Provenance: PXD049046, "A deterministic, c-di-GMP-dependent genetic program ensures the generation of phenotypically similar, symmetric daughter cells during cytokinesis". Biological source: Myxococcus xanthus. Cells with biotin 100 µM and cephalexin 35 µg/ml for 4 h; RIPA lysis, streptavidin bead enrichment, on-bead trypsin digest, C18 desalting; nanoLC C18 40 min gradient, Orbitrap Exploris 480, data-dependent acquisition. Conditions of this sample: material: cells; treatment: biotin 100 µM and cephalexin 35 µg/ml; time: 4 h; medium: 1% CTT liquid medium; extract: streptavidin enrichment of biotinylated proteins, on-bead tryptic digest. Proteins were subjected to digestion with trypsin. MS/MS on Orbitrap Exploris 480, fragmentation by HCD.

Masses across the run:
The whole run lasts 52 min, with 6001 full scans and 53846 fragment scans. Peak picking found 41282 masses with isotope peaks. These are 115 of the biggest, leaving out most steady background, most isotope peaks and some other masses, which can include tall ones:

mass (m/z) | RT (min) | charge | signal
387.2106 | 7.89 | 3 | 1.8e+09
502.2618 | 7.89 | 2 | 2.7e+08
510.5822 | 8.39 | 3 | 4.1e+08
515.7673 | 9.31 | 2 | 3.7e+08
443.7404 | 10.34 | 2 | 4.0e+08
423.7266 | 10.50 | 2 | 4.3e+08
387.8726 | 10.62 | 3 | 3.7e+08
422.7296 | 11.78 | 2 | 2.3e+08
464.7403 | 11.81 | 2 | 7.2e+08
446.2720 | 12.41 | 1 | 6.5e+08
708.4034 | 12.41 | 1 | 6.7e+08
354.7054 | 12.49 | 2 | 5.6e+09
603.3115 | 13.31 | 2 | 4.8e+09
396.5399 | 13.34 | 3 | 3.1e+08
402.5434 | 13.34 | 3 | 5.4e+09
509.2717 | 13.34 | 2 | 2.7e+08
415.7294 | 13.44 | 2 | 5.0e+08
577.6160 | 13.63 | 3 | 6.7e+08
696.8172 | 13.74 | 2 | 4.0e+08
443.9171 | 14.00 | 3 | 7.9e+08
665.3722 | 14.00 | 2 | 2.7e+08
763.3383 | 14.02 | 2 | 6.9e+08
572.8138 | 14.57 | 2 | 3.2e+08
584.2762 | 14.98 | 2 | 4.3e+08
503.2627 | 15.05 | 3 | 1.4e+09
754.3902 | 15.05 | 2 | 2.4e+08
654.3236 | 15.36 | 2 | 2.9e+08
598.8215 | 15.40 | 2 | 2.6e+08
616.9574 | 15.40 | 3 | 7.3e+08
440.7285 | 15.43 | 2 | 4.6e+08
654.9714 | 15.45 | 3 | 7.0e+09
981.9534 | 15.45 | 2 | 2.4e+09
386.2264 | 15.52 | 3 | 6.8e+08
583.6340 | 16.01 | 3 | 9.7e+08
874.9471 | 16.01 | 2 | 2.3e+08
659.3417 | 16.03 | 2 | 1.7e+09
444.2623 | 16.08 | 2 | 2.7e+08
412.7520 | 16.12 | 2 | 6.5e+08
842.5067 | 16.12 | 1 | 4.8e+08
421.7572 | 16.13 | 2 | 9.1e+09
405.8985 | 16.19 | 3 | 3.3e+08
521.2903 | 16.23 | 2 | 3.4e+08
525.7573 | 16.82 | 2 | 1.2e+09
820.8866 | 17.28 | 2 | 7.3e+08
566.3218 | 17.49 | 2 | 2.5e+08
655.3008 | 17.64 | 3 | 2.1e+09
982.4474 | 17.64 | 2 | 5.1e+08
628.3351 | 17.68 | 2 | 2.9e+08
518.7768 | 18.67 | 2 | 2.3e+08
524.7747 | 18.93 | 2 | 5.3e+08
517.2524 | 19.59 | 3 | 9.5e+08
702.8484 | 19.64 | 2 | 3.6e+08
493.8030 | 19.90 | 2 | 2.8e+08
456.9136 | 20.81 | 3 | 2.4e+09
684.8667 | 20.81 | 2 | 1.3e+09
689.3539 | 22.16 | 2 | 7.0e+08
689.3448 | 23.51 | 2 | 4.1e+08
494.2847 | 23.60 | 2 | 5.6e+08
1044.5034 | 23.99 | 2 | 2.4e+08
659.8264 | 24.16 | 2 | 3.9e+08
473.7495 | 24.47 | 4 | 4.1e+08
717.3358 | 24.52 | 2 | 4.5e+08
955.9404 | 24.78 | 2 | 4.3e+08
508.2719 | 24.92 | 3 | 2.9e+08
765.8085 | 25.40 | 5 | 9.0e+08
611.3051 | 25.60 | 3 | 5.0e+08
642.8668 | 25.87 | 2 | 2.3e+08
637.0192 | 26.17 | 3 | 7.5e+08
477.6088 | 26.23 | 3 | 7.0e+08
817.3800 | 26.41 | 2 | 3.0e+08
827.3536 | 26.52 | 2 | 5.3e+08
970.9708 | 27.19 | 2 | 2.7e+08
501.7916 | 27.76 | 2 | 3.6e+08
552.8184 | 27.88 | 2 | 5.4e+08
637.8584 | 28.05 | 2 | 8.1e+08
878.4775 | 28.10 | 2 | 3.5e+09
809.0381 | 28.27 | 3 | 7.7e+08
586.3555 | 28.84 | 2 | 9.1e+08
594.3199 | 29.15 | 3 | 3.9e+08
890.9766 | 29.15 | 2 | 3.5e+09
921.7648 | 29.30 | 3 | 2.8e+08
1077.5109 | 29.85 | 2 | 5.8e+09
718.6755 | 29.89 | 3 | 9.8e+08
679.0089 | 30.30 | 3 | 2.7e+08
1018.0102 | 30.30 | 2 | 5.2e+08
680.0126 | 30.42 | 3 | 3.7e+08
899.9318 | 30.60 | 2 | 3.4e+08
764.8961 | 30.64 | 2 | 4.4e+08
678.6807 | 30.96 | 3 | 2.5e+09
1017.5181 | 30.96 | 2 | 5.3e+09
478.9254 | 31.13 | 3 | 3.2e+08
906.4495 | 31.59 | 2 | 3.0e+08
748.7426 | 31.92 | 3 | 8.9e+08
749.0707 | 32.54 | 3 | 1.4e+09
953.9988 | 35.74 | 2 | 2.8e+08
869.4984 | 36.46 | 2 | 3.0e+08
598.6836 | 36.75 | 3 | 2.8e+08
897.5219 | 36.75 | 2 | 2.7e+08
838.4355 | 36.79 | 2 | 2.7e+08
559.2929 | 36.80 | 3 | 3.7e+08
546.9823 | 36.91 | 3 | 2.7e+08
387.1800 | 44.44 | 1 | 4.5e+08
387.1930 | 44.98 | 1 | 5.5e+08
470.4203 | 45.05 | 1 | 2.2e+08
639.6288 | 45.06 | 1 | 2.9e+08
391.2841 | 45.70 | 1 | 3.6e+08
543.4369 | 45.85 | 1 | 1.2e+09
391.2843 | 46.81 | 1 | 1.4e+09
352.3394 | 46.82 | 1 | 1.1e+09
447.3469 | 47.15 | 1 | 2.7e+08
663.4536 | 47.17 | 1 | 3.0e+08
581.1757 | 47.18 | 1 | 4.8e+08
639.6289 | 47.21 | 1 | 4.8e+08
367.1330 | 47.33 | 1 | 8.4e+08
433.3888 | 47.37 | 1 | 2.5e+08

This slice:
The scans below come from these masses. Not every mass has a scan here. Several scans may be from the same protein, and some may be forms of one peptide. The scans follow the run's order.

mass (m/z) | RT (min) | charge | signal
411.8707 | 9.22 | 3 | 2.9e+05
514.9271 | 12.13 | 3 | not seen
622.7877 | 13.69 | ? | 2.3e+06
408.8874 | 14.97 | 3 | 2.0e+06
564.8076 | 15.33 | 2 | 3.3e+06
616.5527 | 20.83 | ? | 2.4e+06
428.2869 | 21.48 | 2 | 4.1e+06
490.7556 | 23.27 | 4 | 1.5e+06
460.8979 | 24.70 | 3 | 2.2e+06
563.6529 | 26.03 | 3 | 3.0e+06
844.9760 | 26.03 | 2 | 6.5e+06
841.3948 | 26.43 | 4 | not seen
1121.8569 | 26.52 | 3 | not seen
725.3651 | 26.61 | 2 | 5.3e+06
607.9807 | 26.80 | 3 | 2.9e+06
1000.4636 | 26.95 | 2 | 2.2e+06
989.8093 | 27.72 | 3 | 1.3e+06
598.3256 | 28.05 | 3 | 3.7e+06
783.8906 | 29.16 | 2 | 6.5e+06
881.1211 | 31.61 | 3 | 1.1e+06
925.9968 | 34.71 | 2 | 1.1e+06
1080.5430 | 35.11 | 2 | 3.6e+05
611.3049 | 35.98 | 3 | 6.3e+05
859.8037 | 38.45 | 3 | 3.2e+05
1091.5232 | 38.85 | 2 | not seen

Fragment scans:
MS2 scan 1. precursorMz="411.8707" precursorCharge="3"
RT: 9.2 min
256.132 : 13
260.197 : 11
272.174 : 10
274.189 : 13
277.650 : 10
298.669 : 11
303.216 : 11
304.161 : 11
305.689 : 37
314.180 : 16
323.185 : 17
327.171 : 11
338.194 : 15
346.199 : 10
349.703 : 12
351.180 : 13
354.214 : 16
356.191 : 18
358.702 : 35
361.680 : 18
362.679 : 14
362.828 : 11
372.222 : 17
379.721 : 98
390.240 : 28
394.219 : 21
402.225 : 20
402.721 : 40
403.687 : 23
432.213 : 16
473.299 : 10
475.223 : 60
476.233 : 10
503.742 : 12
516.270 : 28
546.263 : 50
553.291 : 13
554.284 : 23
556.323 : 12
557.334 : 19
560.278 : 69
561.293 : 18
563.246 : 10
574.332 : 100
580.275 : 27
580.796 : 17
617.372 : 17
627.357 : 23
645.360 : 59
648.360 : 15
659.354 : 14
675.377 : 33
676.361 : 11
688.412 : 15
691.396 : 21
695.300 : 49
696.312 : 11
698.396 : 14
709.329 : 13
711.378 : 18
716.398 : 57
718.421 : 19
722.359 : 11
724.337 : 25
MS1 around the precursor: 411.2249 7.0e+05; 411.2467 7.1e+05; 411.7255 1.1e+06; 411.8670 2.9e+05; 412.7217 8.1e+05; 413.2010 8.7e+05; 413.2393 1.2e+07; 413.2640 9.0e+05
Top candidate: INPANPEDHAR
Confidence in the match: 60%
Matched peaks:
- y6^2, 362.679
- y9^2, 503.742
- y6, 724.337

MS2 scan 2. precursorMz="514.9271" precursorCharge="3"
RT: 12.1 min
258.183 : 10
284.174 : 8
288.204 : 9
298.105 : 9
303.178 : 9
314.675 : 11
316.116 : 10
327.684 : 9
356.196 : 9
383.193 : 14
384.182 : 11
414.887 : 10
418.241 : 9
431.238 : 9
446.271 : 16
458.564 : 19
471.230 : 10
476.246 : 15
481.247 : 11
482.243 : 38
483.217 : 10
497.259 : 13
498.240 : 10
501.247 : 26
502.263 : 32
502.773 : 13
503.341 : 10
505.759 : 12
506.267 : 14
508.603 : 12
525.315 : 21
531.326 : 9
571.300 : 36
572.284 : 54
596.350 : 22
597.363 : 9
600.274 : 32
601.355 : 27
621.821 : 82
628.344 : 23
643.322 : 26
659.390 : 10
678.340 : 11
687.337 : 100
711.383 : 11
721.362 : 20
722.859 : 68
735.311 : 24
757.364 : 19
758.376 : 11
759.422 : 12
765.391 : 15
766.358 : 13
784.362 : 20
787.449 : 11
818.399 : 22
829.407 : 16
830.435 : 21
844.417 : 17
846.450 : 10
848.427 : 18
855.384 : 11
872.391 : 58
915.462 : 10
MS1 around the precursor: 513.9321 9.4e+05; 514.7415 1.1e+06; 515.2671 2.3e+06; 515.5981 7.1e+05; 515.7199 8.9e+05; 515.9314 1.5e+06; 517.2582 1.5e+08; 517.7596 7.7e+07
Top candidate: ARNEEPSYAGLAHK
Confidence in the match: 90%
Matched peaks:
- y2, 284.174
- b4, 471.230
- y5, 525.315
- a5, 572.284
- y6, 596.350
- b5, 600.274
- y7, 759.422
- b7-H2O, 766.358
- b7, 784.362
- y8-NH3, 829.407
- y8, 846.450

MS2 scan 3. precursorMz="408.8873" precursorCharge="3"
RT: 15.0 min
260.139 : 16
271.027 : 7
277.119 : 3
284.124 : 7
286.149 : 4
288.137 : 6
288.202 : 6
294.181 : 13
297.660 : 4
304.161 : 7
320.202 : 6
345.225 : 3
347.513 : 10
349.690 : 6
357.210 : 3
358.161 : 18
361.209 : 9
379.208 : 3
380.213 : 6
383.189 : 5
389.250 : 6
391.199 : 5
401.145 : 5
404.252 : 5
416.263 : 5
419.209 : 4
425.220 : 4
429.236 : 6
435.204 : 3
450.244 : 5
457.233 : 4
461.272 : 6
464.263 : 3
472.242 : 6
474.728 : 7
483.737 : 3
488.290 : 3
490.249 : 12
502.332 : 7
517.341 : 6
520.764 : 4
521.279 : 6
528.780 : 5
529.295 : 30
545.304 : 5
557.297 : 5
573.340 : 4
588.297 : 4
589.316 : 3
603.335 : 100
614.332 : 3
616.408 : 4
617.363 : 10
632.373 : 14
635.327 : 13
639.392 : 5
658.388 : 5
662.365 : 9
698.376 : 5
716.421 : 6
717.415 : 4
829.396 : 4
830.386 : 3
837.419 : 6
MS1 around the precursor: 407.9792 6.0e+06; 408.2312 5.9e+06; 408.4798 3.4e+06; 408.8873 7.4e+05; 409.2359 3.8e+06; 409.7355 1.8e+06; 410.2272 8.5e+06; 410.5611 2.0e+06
Top candidate: ALPSGTPHAAFR
Confidence in the match: 55%
Matched peaks:
- y10^3, 347.513
- y6^2, 349.690
- y4, 464.263
- y9^2, 472.242
- y10^2, 520.764
- y6, 698.376

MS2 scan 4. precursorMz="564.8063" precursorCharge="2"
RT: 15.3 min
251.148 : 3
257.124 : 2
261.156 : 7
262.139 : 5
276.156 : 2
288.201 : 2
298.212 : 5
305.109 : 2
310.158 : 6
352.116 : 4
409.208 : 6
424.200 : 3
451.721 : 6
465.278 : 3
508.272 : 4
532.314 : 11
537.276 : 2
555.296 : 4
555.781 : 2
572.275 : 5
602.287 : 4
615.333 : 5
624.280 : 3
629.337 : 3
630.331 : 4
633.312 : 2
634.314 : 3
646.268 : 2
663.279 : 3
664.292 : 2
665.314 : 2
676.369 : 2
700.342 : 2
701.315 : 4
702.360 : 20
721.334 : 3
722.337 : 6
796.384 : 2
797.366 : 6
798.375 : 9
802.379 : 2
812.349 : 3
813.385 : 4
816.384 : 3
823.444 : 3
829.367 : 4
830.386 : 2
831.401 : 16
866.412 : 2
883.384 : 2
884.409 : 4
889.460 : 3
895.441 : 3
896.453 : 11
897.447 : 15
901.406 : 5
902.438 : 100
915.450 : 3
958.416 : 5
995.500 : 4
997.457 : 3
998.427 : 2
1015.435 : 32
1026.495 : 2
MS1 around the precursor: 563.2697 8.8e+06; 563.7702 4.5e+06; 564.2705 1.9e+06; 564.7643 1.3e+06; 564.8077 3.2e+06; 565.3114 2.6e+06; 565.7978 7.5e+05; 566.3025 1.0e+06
Top candidate: unassigned

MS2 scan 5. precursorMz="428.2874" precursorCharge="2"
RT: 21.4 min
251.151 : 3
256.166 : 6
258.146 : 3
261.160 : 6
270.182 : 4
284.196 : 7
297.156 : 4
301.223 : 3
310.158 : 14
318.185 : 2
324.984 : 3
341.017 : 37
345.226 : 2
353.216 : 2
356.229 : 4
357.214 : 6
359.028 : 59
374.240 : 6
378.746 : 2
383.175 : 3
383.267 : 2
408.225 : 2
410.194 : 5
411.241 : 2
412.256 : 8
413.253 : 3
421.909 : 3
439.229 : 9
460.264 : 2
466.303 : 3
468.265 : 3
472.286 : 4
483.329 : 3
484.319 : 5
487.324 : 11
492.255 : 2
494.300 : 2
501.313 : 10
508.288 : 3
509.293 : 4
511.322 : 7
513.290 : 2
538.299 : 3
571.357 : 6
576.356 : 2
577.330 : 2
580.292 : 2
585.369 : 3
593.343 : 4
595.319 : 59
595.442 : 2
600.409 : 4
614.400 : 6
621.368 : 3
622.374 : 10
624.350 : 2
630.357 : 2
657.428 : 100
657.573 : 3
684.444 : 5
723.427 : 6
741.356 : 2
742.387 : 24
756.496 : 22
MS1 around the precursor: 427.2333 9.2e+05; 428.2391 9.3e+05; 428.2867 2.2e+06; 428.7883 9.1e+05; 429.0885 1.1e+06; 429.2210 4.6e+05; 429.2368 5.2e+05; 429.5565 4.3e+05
Top candidate: VVGLLQVK
Confidence in the match: 99%
Matched peaks:
- b3, 256.166
- internal VGL, 270.182
- internal GLL, 284.196
- y3-H2O, 356.229
- y3-NH3, 357.214
- y3, 374.240
- internal VGLL, 383.267
- internal GLLQ, 412.256
- y4, 487.324
- y5, 600.409
- y6, 657.428
- y7, 756.496

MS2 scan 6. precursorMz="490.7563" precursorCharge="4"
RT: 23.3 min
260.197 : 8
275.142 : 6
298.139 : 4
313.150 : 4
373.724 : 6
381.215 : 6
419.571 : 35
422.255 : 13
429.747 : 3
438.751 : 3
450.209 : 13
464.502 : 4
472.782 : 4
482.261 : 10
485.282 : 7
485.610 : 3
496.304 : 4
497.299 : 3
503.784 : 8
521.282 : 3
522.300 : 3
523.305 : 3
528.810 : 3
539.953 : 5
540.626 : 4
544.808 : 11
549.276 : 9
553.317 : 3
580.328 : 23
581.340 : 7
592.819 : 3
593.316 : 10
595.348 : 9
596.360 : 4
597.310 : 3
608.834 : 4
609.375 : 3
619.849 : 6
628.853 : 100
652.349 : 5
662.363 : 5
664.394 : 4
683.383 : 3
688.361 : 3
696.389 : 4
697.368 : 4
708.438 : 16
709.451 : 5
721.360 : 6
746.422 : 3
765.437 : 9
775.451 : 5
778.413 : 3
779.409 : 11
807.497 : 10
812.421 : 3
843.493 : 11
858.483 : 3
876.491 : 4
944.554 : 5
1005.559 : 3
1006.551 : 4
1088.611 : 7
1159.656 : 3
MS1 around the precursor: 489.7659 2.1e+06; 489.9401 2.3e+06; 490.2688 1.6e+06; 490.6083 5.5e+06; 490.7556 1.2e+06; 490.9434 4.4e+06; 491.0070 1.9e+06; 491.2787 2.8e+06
Top candidate: DLNPEASQVYPHLHALR
Confidence in the match: 99%
Matched peaks:
- y6^2, 373.724
- y7^2, 422.255
- y4, 496.304
- y8^2, 503.784
- y14^3, 539.953
- y9-NH3^2, 544.808
- y9^2, 553.317
- y10-NH3^2, 608.834
- y5, 609.375
- y11-NH3^2, 652.349
- y12^2, 696.389
- y7, 843.493
- y8, 1006.551
- y9-NH3, 1088.611
Probably mixed in: NVPAGSHVLLTFSK (3+), giving y3 381.215, y4 482.261, y5 595.348, y7 807.497, y8 944.554

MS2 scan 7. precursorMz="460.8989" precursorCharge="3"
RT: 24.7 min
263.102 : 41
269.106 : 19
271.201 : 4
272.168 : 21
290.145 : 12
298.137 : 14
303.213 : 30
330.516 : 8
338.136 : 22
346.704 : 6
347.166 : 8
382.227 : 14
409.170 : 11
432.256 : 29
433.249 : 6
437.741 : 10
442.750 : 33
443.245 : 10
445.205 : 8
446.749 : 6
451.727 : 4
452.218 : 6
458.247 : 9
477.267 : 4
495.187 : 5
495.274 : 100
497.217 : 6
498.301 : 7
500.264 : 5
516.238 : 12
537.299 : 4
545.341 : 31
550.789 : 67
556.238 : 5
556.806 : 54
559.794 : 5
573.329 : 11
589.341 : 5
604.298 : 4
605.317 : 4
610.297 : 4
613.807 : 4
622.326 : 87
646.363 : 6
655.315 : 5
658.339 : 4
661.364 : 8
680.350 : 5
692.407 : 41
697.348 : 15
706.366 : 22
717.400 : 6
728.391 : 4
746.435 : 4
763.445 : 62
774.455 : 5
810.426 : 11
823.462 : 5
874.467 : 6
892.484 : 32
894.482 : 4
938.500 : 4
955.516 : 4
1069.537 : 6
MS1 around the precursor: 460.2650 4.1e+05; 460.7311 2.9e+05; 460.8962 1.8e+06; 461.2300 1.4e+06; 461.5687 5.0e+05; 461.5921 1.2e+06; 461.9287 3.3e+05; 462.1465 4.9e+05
Top candidate: DFEPEAFIEKR
Confidence in the match: 99%
Matched peaks:
- b2, 263.102
- internal PEA, 298.137
- y2, 303.213
- y8^3, 330.516
- y5^2, 346.704
- y6^2, 382.227
- y3, 432.256
- y7-H2O^2, 437.741
- internal PEAF, 445.205
- y7^2, 446.749
- y8^2, 495.274
- y4, 545.341
- y9-H2O^2, 550.789
- y9^2, 559.794
- y5, 692.407
- y6, 763.445
- y7, 892.484

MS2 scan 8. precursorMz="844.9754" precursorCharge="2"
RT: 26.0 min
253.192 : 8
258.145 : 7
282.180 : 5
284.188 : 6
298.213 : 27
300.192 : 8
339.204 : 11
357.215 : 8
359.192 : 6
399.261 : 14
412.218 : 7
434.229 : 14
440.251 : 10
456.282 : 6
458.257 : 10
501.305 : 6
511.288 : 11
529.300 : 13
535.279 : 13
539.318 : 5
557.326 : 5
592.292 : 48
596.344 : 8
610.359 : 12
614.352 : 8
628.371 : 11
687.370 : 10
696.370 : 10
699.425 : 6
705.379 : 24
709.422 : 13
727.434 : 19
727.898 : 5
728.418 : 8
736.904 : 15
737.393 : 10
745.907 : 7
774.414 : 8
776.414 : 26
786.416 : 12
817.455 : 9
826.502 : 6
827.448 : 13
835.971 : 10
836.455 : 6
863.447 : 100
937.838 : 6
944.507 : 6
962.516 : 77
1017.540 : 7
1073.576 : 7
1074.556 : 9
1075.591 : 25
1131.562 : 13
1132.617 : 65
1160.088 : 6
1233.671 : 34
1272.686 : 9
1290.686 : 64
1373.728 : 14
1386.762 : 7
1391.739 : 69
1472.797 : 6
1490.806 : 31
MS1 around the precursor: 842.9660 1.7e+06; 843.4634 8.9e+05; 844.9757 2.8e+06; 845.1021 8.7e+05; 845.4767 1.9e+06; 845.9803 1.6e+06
Top candidate: VVVTGTGLVSALGTGTEK
Confidence in the match: 99%
Matched peaks:
- y2-H2O, 258.145
- internal VVT-H2O, 282.180
- b3, 298.213
- internal VVT, 300.192
- internal VVTG, 357.215
- y3-H2O, 359.192
- b4, 399.261
- y4, 434.229
- b5, 456.282
- y11-H2O^2, 529.300
- y5, 535.279
- b6-H2O, 539.318
- b6, 557.326
- y6, 592.292
- b7-H2O, 596.344
- b7, 614.352
- y7-H2O, 687.370
- y15^2, 696.370
- y7, 705.379
- b8-H2O, 709.422
- b8, 727.434
- y16-H2O^2, 736.904
- y16-NH3^2, 737.393
- y16^2, 745.907
- y8, 776.414
- b9, 826.502
- parent-H2O^2, 835.971
- parent-NH3^2, 836.455
- y9, 863.447
- y10-H2O, 944.507
- y10, 962.516
- y11, 1075.591
- y12, 1132.617
- y13, 1233.671
- y14-H2O, 1272.686
- y14, 1290.686
- y15-H2O, 1373.728
- y15, 1391.739
- y16-H2O, 1472.797
- y16, 1490.806

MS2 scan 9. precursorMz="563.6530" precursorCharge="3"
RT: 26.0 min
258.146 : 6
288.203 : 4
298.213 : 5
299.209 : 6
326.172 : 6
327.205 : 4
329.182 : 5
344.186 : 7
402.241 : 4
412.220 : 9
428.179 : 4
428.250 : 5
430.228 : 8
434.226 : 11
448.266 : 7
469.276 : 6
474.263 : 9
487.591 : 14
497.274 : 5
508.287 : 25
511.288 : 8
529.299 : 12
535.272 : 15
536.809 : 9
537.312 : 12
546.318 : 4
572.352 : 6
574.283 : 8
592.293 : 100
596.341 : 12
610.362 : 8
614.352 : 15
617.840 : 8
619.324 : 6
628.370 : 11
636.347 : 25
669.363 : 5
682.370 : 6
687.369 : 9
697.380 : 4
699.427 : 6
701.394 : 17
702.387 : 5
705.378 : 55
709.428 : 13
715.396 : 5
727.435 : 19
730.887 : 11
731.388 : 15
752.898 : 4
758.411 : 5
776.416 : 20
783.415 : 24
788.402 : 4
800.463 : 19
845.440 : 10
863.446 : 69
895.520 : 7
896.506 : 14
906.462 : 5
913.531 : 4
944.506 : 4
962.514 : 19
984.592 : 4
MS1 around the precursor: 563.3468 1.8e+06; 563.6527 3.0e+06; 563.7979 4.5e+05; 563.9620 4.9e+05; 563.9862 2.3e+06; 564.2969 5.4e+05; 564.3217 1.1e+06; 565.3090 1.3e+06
Same neutral mass as scan 8, in a different charge state and at about the same time. Shared peaks include that scan's b8, y4, y5, y6, y7, y8, y9 and y10.
Top candidate: VVVTGTGLVSALGTGTEK
Confidence in the match: 99%
Matched peaks:
- y2-H2O, 258.146
- b3, 298.213
- internal GTGL, 329.182
- y7-H2O^2, 344.186
- y4, 434.226
- y11-H2O^2, 529.299
- y5, 535.272
- y6-H2O, 574.283
- y6, 592.293
- b7-H2O, 596.341
- b7, 614.352
- y7-H2O, 687.369
- y7, 705.378
- b8-H2O, 709.428
- b8, 727.435
- y8-H2O, 758.411
- y8, 776.416
- y9-H2O, 845.440
- y9, 863.446
- b10-H2O, 895.520
- b10, 913.531
- y10-H2O, 944.506
- y10, 962.514

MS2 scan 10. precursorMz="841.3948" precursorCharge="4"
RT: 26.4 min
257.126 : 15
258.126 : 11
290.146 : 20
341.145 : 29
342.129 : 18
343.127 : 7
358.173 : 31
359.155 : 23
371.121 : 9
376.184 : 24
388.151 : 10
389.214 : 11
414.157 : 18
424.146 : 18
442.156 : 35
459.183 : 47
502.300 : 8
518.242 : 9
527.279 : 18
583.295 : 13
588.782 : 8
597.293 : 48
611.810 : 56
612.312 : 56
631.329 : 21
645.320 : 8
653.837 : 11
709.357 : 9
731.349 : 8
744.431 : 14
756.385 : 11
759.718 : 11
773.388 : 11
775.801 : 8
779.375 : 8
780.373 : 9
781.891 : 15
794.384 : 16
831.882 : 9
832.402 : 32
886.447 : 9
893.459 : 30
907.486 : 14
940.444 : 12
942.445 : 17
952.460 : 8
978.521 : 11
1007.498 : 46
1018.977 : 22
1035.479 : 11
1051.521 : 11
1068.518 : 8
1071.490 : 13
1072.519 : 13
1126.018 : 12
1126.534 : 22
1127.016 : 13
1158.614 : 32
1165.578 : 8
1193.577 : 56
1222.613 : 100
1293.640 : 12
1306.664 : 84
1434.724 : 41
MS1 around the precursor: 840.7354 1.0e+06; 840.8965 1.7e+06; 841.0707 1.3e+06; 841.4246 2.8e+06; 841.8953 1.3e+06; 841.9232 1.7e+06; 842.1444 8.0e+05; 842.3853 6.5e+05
Top candidate: LALQSAGMNPEDVGYINAHGTSTPFNDANETK
Confidence in the match: 60%
Matched peaks:
- y9^2, 518.242
- b9, 886.447
- y19^2, 1018.977
- y9, 1035.479
- y20^2, 1068.518
- y21^2, 1126.018

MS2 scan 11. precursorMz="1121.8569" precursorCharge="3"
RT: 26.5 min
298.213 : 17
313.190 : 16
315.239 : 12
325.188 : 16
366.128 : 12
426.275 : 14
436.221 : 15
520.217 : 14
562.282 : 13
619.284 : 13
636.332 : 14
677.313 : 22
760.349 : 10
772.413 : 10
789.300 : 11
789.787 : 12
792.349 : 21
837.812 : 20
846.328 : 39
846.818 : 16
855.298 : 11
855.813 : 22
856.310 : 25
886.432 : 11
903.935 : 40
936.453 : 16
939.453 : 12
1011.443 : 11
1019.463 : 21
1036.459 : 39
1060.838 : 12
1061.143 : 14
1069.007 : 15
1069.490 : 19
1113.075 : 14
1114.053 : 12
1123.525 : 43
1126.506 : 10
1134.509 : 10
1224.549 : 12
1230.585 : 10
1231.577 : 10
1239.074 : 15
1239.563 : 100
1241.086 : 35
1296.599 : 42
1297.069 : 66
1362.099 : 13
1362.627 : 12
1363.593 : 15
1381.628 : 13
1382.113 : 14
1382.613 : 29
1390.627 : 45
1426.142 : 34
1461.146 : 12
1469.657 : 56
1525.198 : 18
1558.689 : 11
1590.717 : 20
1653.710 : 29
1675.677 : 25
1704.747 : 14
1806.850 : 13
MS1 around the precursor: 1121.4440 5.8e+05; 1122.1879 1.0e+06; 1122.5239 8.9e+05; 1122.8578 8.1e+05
Top candidate: LALQSAGMNPEDVGYINAHGTSTPFN[Deamidated]DANETK
Confidence in the match: 98%
Matched peaks:
- b3, 298.213
- internal ALQ, 313.190
- b4, 426.275
- y5, 562.282
- y6, 677.313
- y14^2, 760.349
- b8, 772.413
- y7, 792.349
- b9, 886.432
- y19^2, 1019.463
- y9, 1036.459
- y20^2, 1069.007
- b22^2, 1114.053
- y21^2, 1126.506
- y11, 1224.549
- y23^2, 1239.563
- y24^2, 1296.599
- y25^2, 1362.099
- y26-H2O^2, 1381.628
- y26-NH3^2, 1382.113
- y13, 1382.613
- y26^2, 1390.627
- y27^2, 1426.142
- y28-NH3^2, 1461.146
- y28^2, 1469.657
- b30^2, 1558.689
- y15, 1590.717
- y16, 1704.747

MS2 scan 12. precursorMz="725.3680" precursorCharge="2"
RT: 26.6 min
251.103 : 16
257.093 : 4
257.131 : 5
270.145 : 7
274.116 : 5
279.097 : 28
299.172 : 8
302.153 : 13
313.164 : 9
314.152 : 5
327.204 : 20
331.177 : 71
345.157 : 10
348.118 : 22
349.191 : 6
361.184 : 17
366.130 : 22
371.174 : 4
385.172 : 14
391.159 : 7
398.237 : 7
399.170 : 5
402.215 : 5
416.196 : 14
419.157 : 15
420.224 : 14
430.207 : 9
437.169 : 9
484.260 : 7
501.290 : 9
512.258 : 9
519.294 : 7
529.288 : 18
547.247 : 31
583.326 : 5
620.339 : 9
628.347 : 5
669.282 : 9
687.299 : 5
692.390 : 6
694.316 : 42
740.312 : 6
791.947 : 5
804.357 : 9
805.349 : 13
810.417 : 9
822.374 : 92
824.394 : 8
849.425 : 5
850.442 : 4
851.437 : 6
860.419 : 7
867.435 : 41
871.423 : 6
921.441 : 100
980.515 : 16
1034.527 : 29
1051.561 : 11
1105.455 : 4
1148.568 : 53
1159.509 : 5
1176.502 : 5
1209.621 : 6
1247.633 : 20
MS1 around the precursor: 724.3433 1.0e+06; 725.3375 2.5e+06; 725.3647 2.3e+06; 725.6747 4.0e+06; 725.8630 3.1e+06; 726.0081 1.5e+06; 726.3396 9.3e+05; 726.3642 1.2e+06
Top candidate: AMVNLVQFGEGER
Confidence in the match: 90%
Matched peaks:
- b3, 302.153
- internal VNL, 327.204
- internal MVN, 345.157
- y3, 361.184
- internal FGEG, 391.159
- b4-NH3, 399.170
- b4, 416.196
- b5-NH3, 512.258
- y5, 547.247
- b6, 628.347
- y6, 694.316
- y7-H2O, 804.357
- y7-NH3, 805.349
- y7, 822.374
- y8, 921.441
- y9, 1034.527
- y10, 1148.568
- y11, 1247.633

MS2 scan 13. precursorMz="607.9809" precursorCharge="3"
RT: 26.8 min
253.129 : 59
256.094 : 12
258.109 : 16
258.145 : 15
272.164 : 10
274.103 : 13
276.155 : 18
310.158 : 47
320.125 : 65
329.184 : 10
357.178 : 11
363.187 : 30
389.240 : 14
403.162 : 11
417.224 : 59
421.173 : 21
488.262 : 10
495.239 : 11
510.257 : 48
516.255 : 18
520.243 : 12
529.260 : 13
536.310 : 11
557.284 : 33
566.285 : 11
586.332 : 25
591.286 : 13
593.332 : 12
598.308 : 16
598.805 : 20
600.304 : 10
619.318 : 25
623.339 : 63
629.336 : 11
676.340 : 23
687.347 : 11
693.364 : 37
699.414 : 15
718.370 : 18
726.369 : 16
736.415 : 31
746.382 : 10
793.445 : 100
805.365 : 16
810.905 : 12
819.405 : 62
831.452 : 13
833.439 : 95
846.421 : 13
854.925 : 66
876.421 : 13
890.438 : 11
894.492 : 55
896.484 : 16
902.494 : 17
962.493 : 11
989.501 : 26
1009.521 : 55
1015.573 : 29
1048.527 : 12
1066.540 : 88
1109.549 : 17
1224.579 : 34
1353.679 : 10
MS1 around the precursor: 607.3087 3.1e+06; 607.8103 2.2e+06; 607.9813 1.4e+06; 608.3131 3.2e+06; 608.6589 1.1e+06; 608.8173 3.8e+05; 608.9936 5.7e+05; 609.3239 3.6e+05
Top candidate: IAGEVKDFEPEAFIEK
Confidence in the match: 99%
Matched peaks:
- internal AGE, 258.109
- y2-H2O, 258.145
- y2, 276.155
- internal AGEV, 357.178
- y3, 389.240
- y7^2, 417.224
- internal KDFE, 520.243
- y4, 536.310
- y6-H2O, 718.370
- y12^2, 726.369
- y14^2, 819.405
- y7, 833.439
- y15-NH3^2, 846.421
- y15^2, 854.925
- y8, 962.493
- b9, 989.501
- y9, 1109.549
- y10, 1224.579
Probably mixed in: FGDTGLLFDTK (2+), giving b3 320.125, y3 363.187, b4 421.173, y4 510.257, y5 623.339, y7 793.445, y8 894.492, y9 1009.521, y10 1066.540

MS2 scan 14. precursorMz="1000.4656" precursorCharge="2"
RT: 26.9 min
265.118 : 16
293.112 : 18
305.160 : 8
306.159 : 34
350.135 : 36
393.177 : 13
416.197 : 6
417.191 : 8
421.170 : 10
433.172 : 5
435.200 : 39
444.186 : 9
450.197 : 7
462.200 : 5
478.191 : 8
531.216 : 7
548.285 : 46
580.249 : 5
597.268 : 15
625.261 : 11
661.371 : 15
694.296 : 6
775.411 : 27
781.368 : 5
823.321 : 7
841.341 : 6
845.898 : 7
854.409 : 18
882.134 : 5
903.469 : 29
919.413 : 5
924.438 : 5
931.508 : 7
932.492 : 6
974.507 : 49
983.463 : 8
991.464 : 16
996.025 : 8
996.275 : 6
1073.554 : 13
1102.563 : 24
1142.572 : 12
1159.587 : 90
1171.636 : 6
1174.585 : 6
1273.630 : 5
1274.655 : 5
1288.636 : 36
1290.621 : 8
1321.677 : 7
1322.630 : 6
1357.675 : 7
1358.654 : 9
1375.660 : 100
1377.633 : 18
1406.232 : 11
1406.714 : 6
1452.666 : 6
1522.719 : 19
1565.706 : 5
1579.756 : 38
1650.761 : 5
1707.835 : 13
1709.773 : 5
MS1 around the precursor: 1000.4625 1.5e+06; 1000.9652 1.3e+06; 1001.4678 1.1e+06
Top candidate: YEGAGFSEGQAQNILEMR
Confidence in the match: 99%
Matched peaks:
- a2, 265.118
- b2, 293.112
- y2, 306.159
- b3, 350.135
- a4, 393.177
- y3-H2O, 417.191
- b4, 421.170
- y3, 435.200
- a5, 450.197
- b5, 478.191
- y4, 548.285
- a6, 597.268
- b6, 625.261
- y5, 661.371
- y6, 775.411
- y14-H2O^2, 781.368
- b8-H2O, 823.321
- b8, 841.341
- y16-NH3^2, 845.898
- y16^2, 854.409
- y7, 903.469
- y8, 974.507
- parent-H2O^2, 991.464
- y9, 1102.563
- y10-NH3, 1142.572
- y10, 1159.587
- y11, 1288.636
- y12, 1375.660
- y13, 1522.719
- b15, 1565.706
- y14, 1579.756

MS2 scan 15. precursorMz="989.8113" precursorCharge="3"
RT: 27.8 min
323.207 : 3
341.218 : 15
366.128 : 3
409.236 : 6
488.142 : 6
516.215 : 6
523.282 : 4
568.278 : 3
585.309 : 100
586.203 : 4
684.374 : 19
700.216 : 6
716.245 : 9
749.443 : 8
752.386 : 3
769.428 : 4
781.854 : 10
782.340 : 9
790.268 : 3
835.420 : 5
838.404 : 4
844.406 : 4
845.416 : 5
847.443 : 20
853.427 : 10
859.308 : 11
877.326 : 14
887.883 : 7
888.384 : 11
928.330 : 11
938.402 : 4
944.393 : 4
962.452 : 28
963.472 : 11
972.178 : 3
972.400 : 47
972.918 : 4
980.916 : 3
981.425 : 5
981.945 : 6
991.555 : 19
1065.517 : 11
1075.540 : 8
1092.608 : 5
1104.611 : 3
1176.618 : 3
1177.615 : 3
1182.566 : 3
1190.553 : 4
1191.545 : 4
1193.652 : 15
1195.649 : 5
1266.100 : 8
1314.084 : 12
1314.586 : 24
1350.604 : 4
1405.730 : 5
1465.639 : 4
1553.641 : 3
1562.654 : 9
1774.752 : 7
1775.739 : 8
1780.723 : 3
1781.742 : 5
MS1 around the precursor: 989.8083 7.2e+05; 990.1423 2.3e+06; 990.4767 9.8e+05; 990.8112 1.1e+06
Top candidate: NILPPTINQTTPDPDC[Carbamidomethyl]DLDYVPNQAR
Confidence in the match: 99%
Matched peaks:
- b3-H2O, 323.207
- b3, 341.218
- internal DPDC[Carbamidomethyl], 488.142
- internal PPTIN, 523.282
- y5-NH3, 568.278
- y5, 585.309
- y6, 684.374
- b7, 749.443
- y13^2, 781.854
- y7, 847.443
- y15^2, 887.883
- y15^2 13C, 888.384
- y16^2, 938.402
- y8, 962.452
- b9, 991.555
- y9, 1075.540
- b10, 1092.608
- b11-NH3, 1176.618
- b11-NH3 13C, 1177.615
- b11, 1193.652
- y23^2, 1314.084
- y23^2 13C, 1314.586
- y11, 1350.604
- b13, 1405.730
- y12, 1465.639
- y15, 1774.752

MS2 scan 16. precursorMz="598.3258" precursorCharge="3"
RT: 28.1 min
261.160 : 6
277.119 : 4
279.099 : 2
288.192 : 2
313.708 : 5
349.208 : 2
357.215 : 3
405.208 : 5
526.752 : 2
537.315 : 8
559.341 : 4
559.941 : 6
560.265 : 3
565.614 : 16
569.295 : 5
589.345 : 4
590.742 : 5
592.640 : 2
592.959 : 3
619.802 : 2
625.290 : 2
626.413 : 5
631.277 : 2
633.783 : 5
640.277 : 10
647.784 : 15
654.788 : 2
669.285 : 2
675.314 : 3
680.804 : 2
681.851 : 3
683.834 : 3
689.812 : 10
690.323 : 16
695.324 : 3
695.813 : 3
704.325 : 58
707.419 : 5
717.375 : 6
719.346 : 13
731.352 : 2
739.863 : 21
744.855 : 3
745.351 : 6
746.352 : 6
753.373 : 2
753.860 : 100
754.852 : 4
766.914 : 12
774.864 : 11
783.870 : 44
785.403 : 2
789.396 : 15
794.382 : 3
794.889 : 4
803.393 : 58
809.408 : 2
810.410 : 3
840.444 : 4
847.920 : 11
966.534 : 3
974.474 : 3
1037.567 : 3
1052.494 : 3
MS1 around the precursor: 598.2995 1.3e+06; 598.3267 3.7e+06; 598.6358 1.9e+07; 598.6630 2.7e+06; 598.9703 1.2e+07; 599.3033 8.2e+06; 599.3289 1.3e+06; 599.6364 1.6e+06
Top candidate: LFVASTHAYLMPITTK
Confidence in the match: 90%
Matched peaks:
- b2, 261.160
- y3, 349.208
- y5, 559.341
- y12^2, 681.851
- y13^2, 717.375
- y14^2, 766.914
- y15^2, 840.444
- y8, 966.534
- y9, 1037.567

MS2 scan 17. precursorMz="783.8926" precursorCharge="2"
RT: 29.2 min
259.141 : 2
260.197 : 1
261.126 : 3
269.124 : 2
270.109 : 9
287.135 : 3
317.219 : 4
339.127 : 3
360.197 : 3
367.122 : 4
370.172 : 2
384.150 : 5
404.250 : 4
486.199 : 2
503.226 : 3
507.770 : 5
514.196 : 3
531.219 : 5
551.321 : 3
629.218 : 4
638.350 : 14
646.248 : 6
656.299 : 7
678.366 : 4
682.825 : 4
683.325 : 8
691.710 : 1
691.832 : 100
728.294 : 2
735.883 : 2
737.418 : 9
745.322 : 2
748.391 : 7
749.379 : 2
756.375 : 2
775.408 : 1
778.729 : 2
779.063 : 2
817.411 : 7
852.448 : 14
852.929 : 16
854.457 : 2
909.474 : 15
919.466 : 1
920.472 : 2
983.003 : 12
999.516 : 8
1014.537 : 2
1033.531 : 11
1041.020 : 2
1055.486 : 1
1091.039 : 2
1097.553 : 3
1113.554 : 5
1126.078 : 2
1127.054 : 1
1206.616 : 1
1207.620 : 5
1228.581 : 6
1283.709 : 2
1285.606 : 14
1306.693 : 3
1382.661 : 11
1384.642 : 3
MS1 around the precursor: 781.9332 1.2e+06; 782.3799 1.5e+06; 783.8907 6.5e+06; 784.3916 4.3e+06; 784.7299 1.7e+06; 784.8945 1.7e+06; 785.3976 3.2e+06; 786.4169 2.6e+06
Top candidate: ALPGDNFDVSFSGLK
Confidence in the match: 99%
Matched peaks:
- y2, 260.197
- internal PGD, 270.109
- y3, 317.219
- internal PGDN, 384.150
- y4, 404.250
- internal PGDNF, 531.219
- y5, 551.321
- y6, 638.350
- internal PGDNFD, 646.248
- y13-H2O^2, 682.825
- y13-NH3^2, 683.325
- y13^2, 691.832
- y7, 737.418
- y8, 852.448
- y9, 999.516
- y10, 1113.554
- y11, 1228.581
- y12, 1285.606
- y13, 1382.661

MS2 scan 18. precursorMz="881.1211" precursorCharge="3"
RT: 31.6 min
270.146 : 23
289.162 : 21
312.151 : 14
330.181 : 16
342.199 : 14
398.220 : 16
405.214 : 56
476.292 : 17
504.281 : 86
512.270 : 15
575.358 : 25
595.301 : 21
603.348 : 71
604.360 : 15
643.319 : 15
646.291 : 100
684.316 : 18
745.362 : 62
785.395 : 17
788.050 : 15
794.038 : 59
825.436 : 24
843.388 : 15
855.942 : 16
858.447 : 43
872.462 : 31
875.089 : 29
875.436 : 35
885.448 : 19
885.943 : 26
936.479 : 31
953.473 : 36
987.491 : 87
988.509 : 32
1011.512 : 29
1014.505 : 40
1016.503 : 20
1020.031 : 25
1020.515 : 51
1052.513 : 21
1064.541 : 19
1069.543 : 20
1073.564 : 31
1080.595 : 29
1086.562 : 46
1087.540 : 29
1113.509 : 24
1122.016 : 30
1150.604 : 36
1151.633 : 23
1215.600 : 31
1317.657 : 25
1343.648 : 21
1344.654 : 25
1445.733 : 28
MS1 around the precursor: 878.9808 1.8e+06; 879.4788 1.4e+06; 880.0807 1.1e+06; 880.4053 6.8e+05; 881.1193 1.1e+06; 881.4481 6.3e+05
Top candidate: YLQVVPATPDLTGAEVELVNQDNR
Confidence in the match: 99%
Matched peaks:
- internal PAT, 270.146
- y2, 289.162
- b3, 405.214
- a4, 476.292
- b4, 504.281
- a5, 575.358
- b5, 603.348
- y5, 646.291
- y6, 745.362
- y7, 858.447
- parent-NH3^3, 875.436
- y16^2, 885.448
- y16^2 13C, 885.943
- y8, 987.491
- y19-NH3^2, 1011.512
- y20^2, 1069.543
- y9, 1086.562
- y10, 1215.600
- y12, 1343.648
- y12 13C, 1344.654

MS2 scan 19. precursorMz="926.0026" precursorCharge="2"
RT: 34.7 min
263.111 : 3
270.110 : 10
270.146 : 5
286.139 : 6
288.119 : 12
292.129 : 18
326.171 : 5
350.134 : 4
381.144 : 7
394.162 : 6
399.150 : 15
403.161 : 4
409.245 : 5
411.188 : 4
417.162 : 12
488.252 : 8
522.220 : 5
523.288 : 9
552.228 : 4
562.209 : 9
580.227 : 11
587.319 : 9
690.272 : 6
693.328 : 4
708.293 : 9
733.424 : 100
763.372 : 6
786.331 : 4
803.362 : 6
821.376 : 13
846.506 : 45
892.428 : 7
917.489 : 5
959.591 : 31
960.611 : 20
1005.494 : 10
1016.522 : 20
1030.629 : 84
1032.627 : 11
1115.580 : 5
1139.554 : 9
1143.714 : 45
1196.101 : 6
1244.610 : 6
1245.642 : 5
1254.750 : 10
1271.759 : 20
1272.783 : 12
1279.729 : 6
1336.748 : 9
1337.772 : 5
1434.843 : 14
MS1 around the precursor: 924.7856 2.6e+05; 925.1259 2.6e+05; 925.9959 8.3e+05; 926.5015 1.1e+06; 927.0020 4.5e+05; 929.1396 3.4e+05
Top candidate: GETEYQIALLPLGGYVK
Confidence in the match: 99%
Matched peaks:
- b3-H2O, 270.110
- b3, 288.119
- internal YQ, 292.129
- internal TEY, 394.162
- b4-H2O, 399.150
- y3, 409.245
- b4, 417.162
- internal PLGGY, 488.252
- internal TEYQ, 522.220
- y5, 523.288
- a5, 552.228
- b5-H2O, 562.209
- b5, 580.227
- internal PLGGYV, 587.319
- b6-H2O, 690.272
- y7, 733.424
- b7-H2O, 803.362
- y8, 846.506
- parent-NH3^2, 917.489
- y9, 959.591
- b9, 1005.494
- y10, 1030.629
- y11, 1143.714
- y12-NH3, 1254.750
- y13, 1434.843

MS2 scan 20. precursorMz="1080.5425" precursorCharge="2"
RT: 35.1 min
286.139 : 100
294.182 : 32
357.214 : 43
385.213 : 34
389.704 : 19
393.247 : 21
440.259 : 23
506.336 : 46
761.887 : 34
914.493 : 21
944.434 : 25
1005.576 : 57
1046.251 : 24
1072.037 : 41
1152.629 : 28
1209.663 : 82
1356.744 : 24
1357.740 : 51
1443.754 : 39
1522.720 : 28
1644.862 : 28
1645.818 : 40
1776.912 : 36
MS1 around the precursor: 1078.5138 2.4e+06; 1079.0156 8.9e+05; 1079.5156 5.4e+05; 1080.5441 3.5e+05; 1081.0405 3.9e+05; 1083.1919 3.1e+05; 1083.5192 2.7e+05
Top candidate: VDAVMSNSFGFGGTNAVLVFK
Confidence in the match: 99%
Matched peaks:
- b3, 286.139
- y2, 294.182
- a4, 357.214
- b4, 385.213
- y3, 393.247
- y4, 506.336
- y10, 1005.576
- parent-NH3^2, 1072.037
- y11, 1152.629
- y12, 1209.663
- y13, 1356.744
- y14, 1443.754
- y16, 1644.862

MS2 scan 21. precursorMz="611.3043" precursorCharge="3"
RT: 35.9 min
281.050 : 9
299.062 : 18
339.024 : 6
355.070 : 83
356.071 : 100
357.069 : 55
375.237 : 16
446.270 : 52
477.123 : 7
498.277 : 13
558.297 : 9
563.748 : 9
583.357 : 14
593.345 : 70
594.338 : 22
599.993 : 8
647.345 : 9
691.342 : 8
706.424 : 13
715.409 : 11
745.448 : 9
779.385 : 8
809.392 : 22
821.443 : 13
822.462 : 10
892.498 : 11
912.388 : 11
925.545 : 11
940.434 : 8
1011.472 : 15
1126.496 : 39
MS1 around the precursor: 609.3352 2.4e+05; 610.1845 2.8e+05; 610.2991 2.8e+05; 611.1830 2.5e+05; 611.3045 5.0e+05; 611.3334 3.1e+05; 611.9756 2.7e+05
Top candidate: VDIASHDAMADLFASLR
Confidence in the match: 90%
Matched peaks:
- y3, 375.237
- y4, 446.270
- b11^2, 563.748
- y5, 593.345
- y6, 706.424
- b8, 809.392
- y7, 821.443
- y8, 892.498
- b9, 940.434
- b10, 1011.472
- b11, 1126.496

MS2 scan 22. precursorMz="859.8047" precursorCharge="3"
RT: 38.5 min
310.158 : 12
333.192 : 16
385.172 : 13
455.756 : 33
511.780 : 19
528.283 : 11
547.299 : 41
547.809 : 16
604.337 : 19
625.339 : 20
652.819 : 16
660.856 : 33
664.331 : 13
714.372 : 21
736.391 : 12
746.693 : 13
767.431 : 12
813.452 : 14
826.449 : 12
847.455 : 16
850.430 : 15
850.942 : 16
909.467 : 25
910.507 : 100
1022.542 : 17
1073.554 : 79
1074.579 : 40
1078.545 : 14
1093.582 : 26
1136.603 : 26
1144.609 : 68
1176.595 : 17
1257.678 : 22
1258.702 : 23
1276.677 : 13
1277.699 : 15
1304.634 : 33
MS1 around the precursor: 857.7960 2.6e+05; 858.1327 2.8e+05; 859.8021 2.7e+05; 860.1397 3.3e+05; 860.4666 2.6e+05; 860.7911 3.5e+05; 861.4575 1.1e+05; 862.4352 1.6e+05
Top candidate: VQPVLTANPSELALAYPVSVAYFK
Confidence in the match: 90%
Matched peaks:
- y8^2, 455.756
- y4, 528.283
- y6, 714.372
- y7, 813.452
- y8, 910.507
- y9, 1073.554
- b11, 1136.603
- y10, 1144.609
- y11, 1257.678

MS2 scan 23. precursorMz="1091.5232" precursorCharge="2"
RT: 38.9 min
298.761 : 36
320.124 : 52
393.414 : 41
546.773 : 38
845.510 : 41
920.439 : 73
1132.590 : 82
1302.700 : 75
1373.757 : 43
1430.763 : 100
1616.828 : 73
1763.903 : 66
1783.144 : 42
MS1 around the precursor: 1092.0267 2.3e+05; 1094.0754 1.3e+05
Top candidate: DGFVM[Oxidation]GEGAGILVLEEMEAAK
Confidence in the match: 90%
Matched peaks:
- b3, 320.124
- y8, 920.439
- y10, 1132.590
- y12, 1302.700
- y13, 1373.757
- y14, 1430.763
- y16, 1616.828

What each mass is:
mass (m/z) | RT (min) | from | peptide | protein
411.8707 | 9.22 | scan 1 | INPANPEDHAR (uncertain) | Polyketide synthase type I (Q1D4F0), if the peptide is right
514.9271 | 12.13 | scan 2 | ARNEEPSYAGLAHK | gyrA
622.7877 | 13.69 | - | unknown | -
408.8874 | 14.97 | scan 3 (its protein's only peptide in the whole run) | ALPSGTPHAAFR (uncertain) | phpK, if the peptide is right (rests on one peptide)
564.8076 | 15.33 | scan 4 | unknown | -
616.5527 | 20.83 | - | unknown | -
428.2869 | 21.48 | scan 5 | VVGLLQVK | gyrA
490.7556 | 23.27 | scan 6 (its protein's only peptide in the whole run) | DLNPEASQVYPHLHALR | Fatty acid desaturase (Q1D6R3) (rests on one peptide)
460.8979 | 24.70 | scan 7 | DFEPEAFIEKR | fabF
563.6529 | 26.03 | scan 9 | VVVTGTGLVSALGTGTEK | fabF
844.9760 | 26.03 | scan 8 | VVVTGTGLVSALGTGTEK | fabF
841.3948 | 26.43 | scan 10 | LALQSAGMNPEDVGYINAHGTSTPFNDANETK (uncertain) | fabF, if the peptide is right
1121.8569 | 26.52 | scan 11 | LALQSAGMNPEDVGYINAHGTSTPFN[Deamidated]DANETK | fabF
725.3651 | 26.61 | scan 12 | AMVNLVQFGEGER | gyrA
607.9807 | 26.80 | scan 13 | IAGEVKDFEPEAFIEK | fabF
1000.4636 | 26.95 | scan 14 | YEGAGFSEGQAQNILEMR | gyrA
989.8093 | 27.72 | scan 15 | NILPPTINQTTPDPDC[Carbamidomethyl]DLDYVPNQAR | fabF
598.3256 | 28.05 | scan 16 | LFVASTHAYLMPITTK | gyrA
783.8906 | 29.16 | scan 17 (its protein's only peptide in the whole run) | ALPGDNFDVSFSGLK | tsaD (rests on one peptide)
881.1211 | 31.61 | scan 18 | YLQVVPATPDLTGAEVELVNQDNR | parA
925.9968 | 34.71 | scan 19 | GETEYQIALLPLGGYVK | RIP metalloprotease RseP (A0AAE6FYS0)
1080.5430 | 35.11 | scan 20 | VDAVMSNSFGFGGTNAVLVFK | fabF
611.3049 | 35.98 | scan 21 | VDIASHDAMADLFASLR | Polyketide synthase type I (Q1D4F0)
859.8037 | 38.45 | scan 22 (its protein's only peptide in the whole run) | VQPVLTANPSELALAYPVSVAYFK | Tetratricopeptide repeat protein (Q1D3P4) (rests on one peptide)
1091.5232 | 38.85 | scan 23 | DGFVM[Oxidation]GEGAGILVLEEMEAAK | fabF

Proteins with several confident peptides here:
- Scans 2, 5, 12, 14 and 16: 5 peptides of DNA gyrase subunit A (gyrA, Q1DE91). These scans cover residues 462-493, 612-627, 649-661 and 814-821 of its 942 residues.
- Scans 7, 8, 9, 11, 13, 15, 20 and 23: 7 peptides of 3-oxoacyl-[acyl-carrier-protein] synthase 2 (fabF, A0A7Y4IFT2). These scans cover residues 6-23, 50-66, 233-253, 291-322, 366-391 and 395-415 of its 417 residues. Scan 10 may belong here too.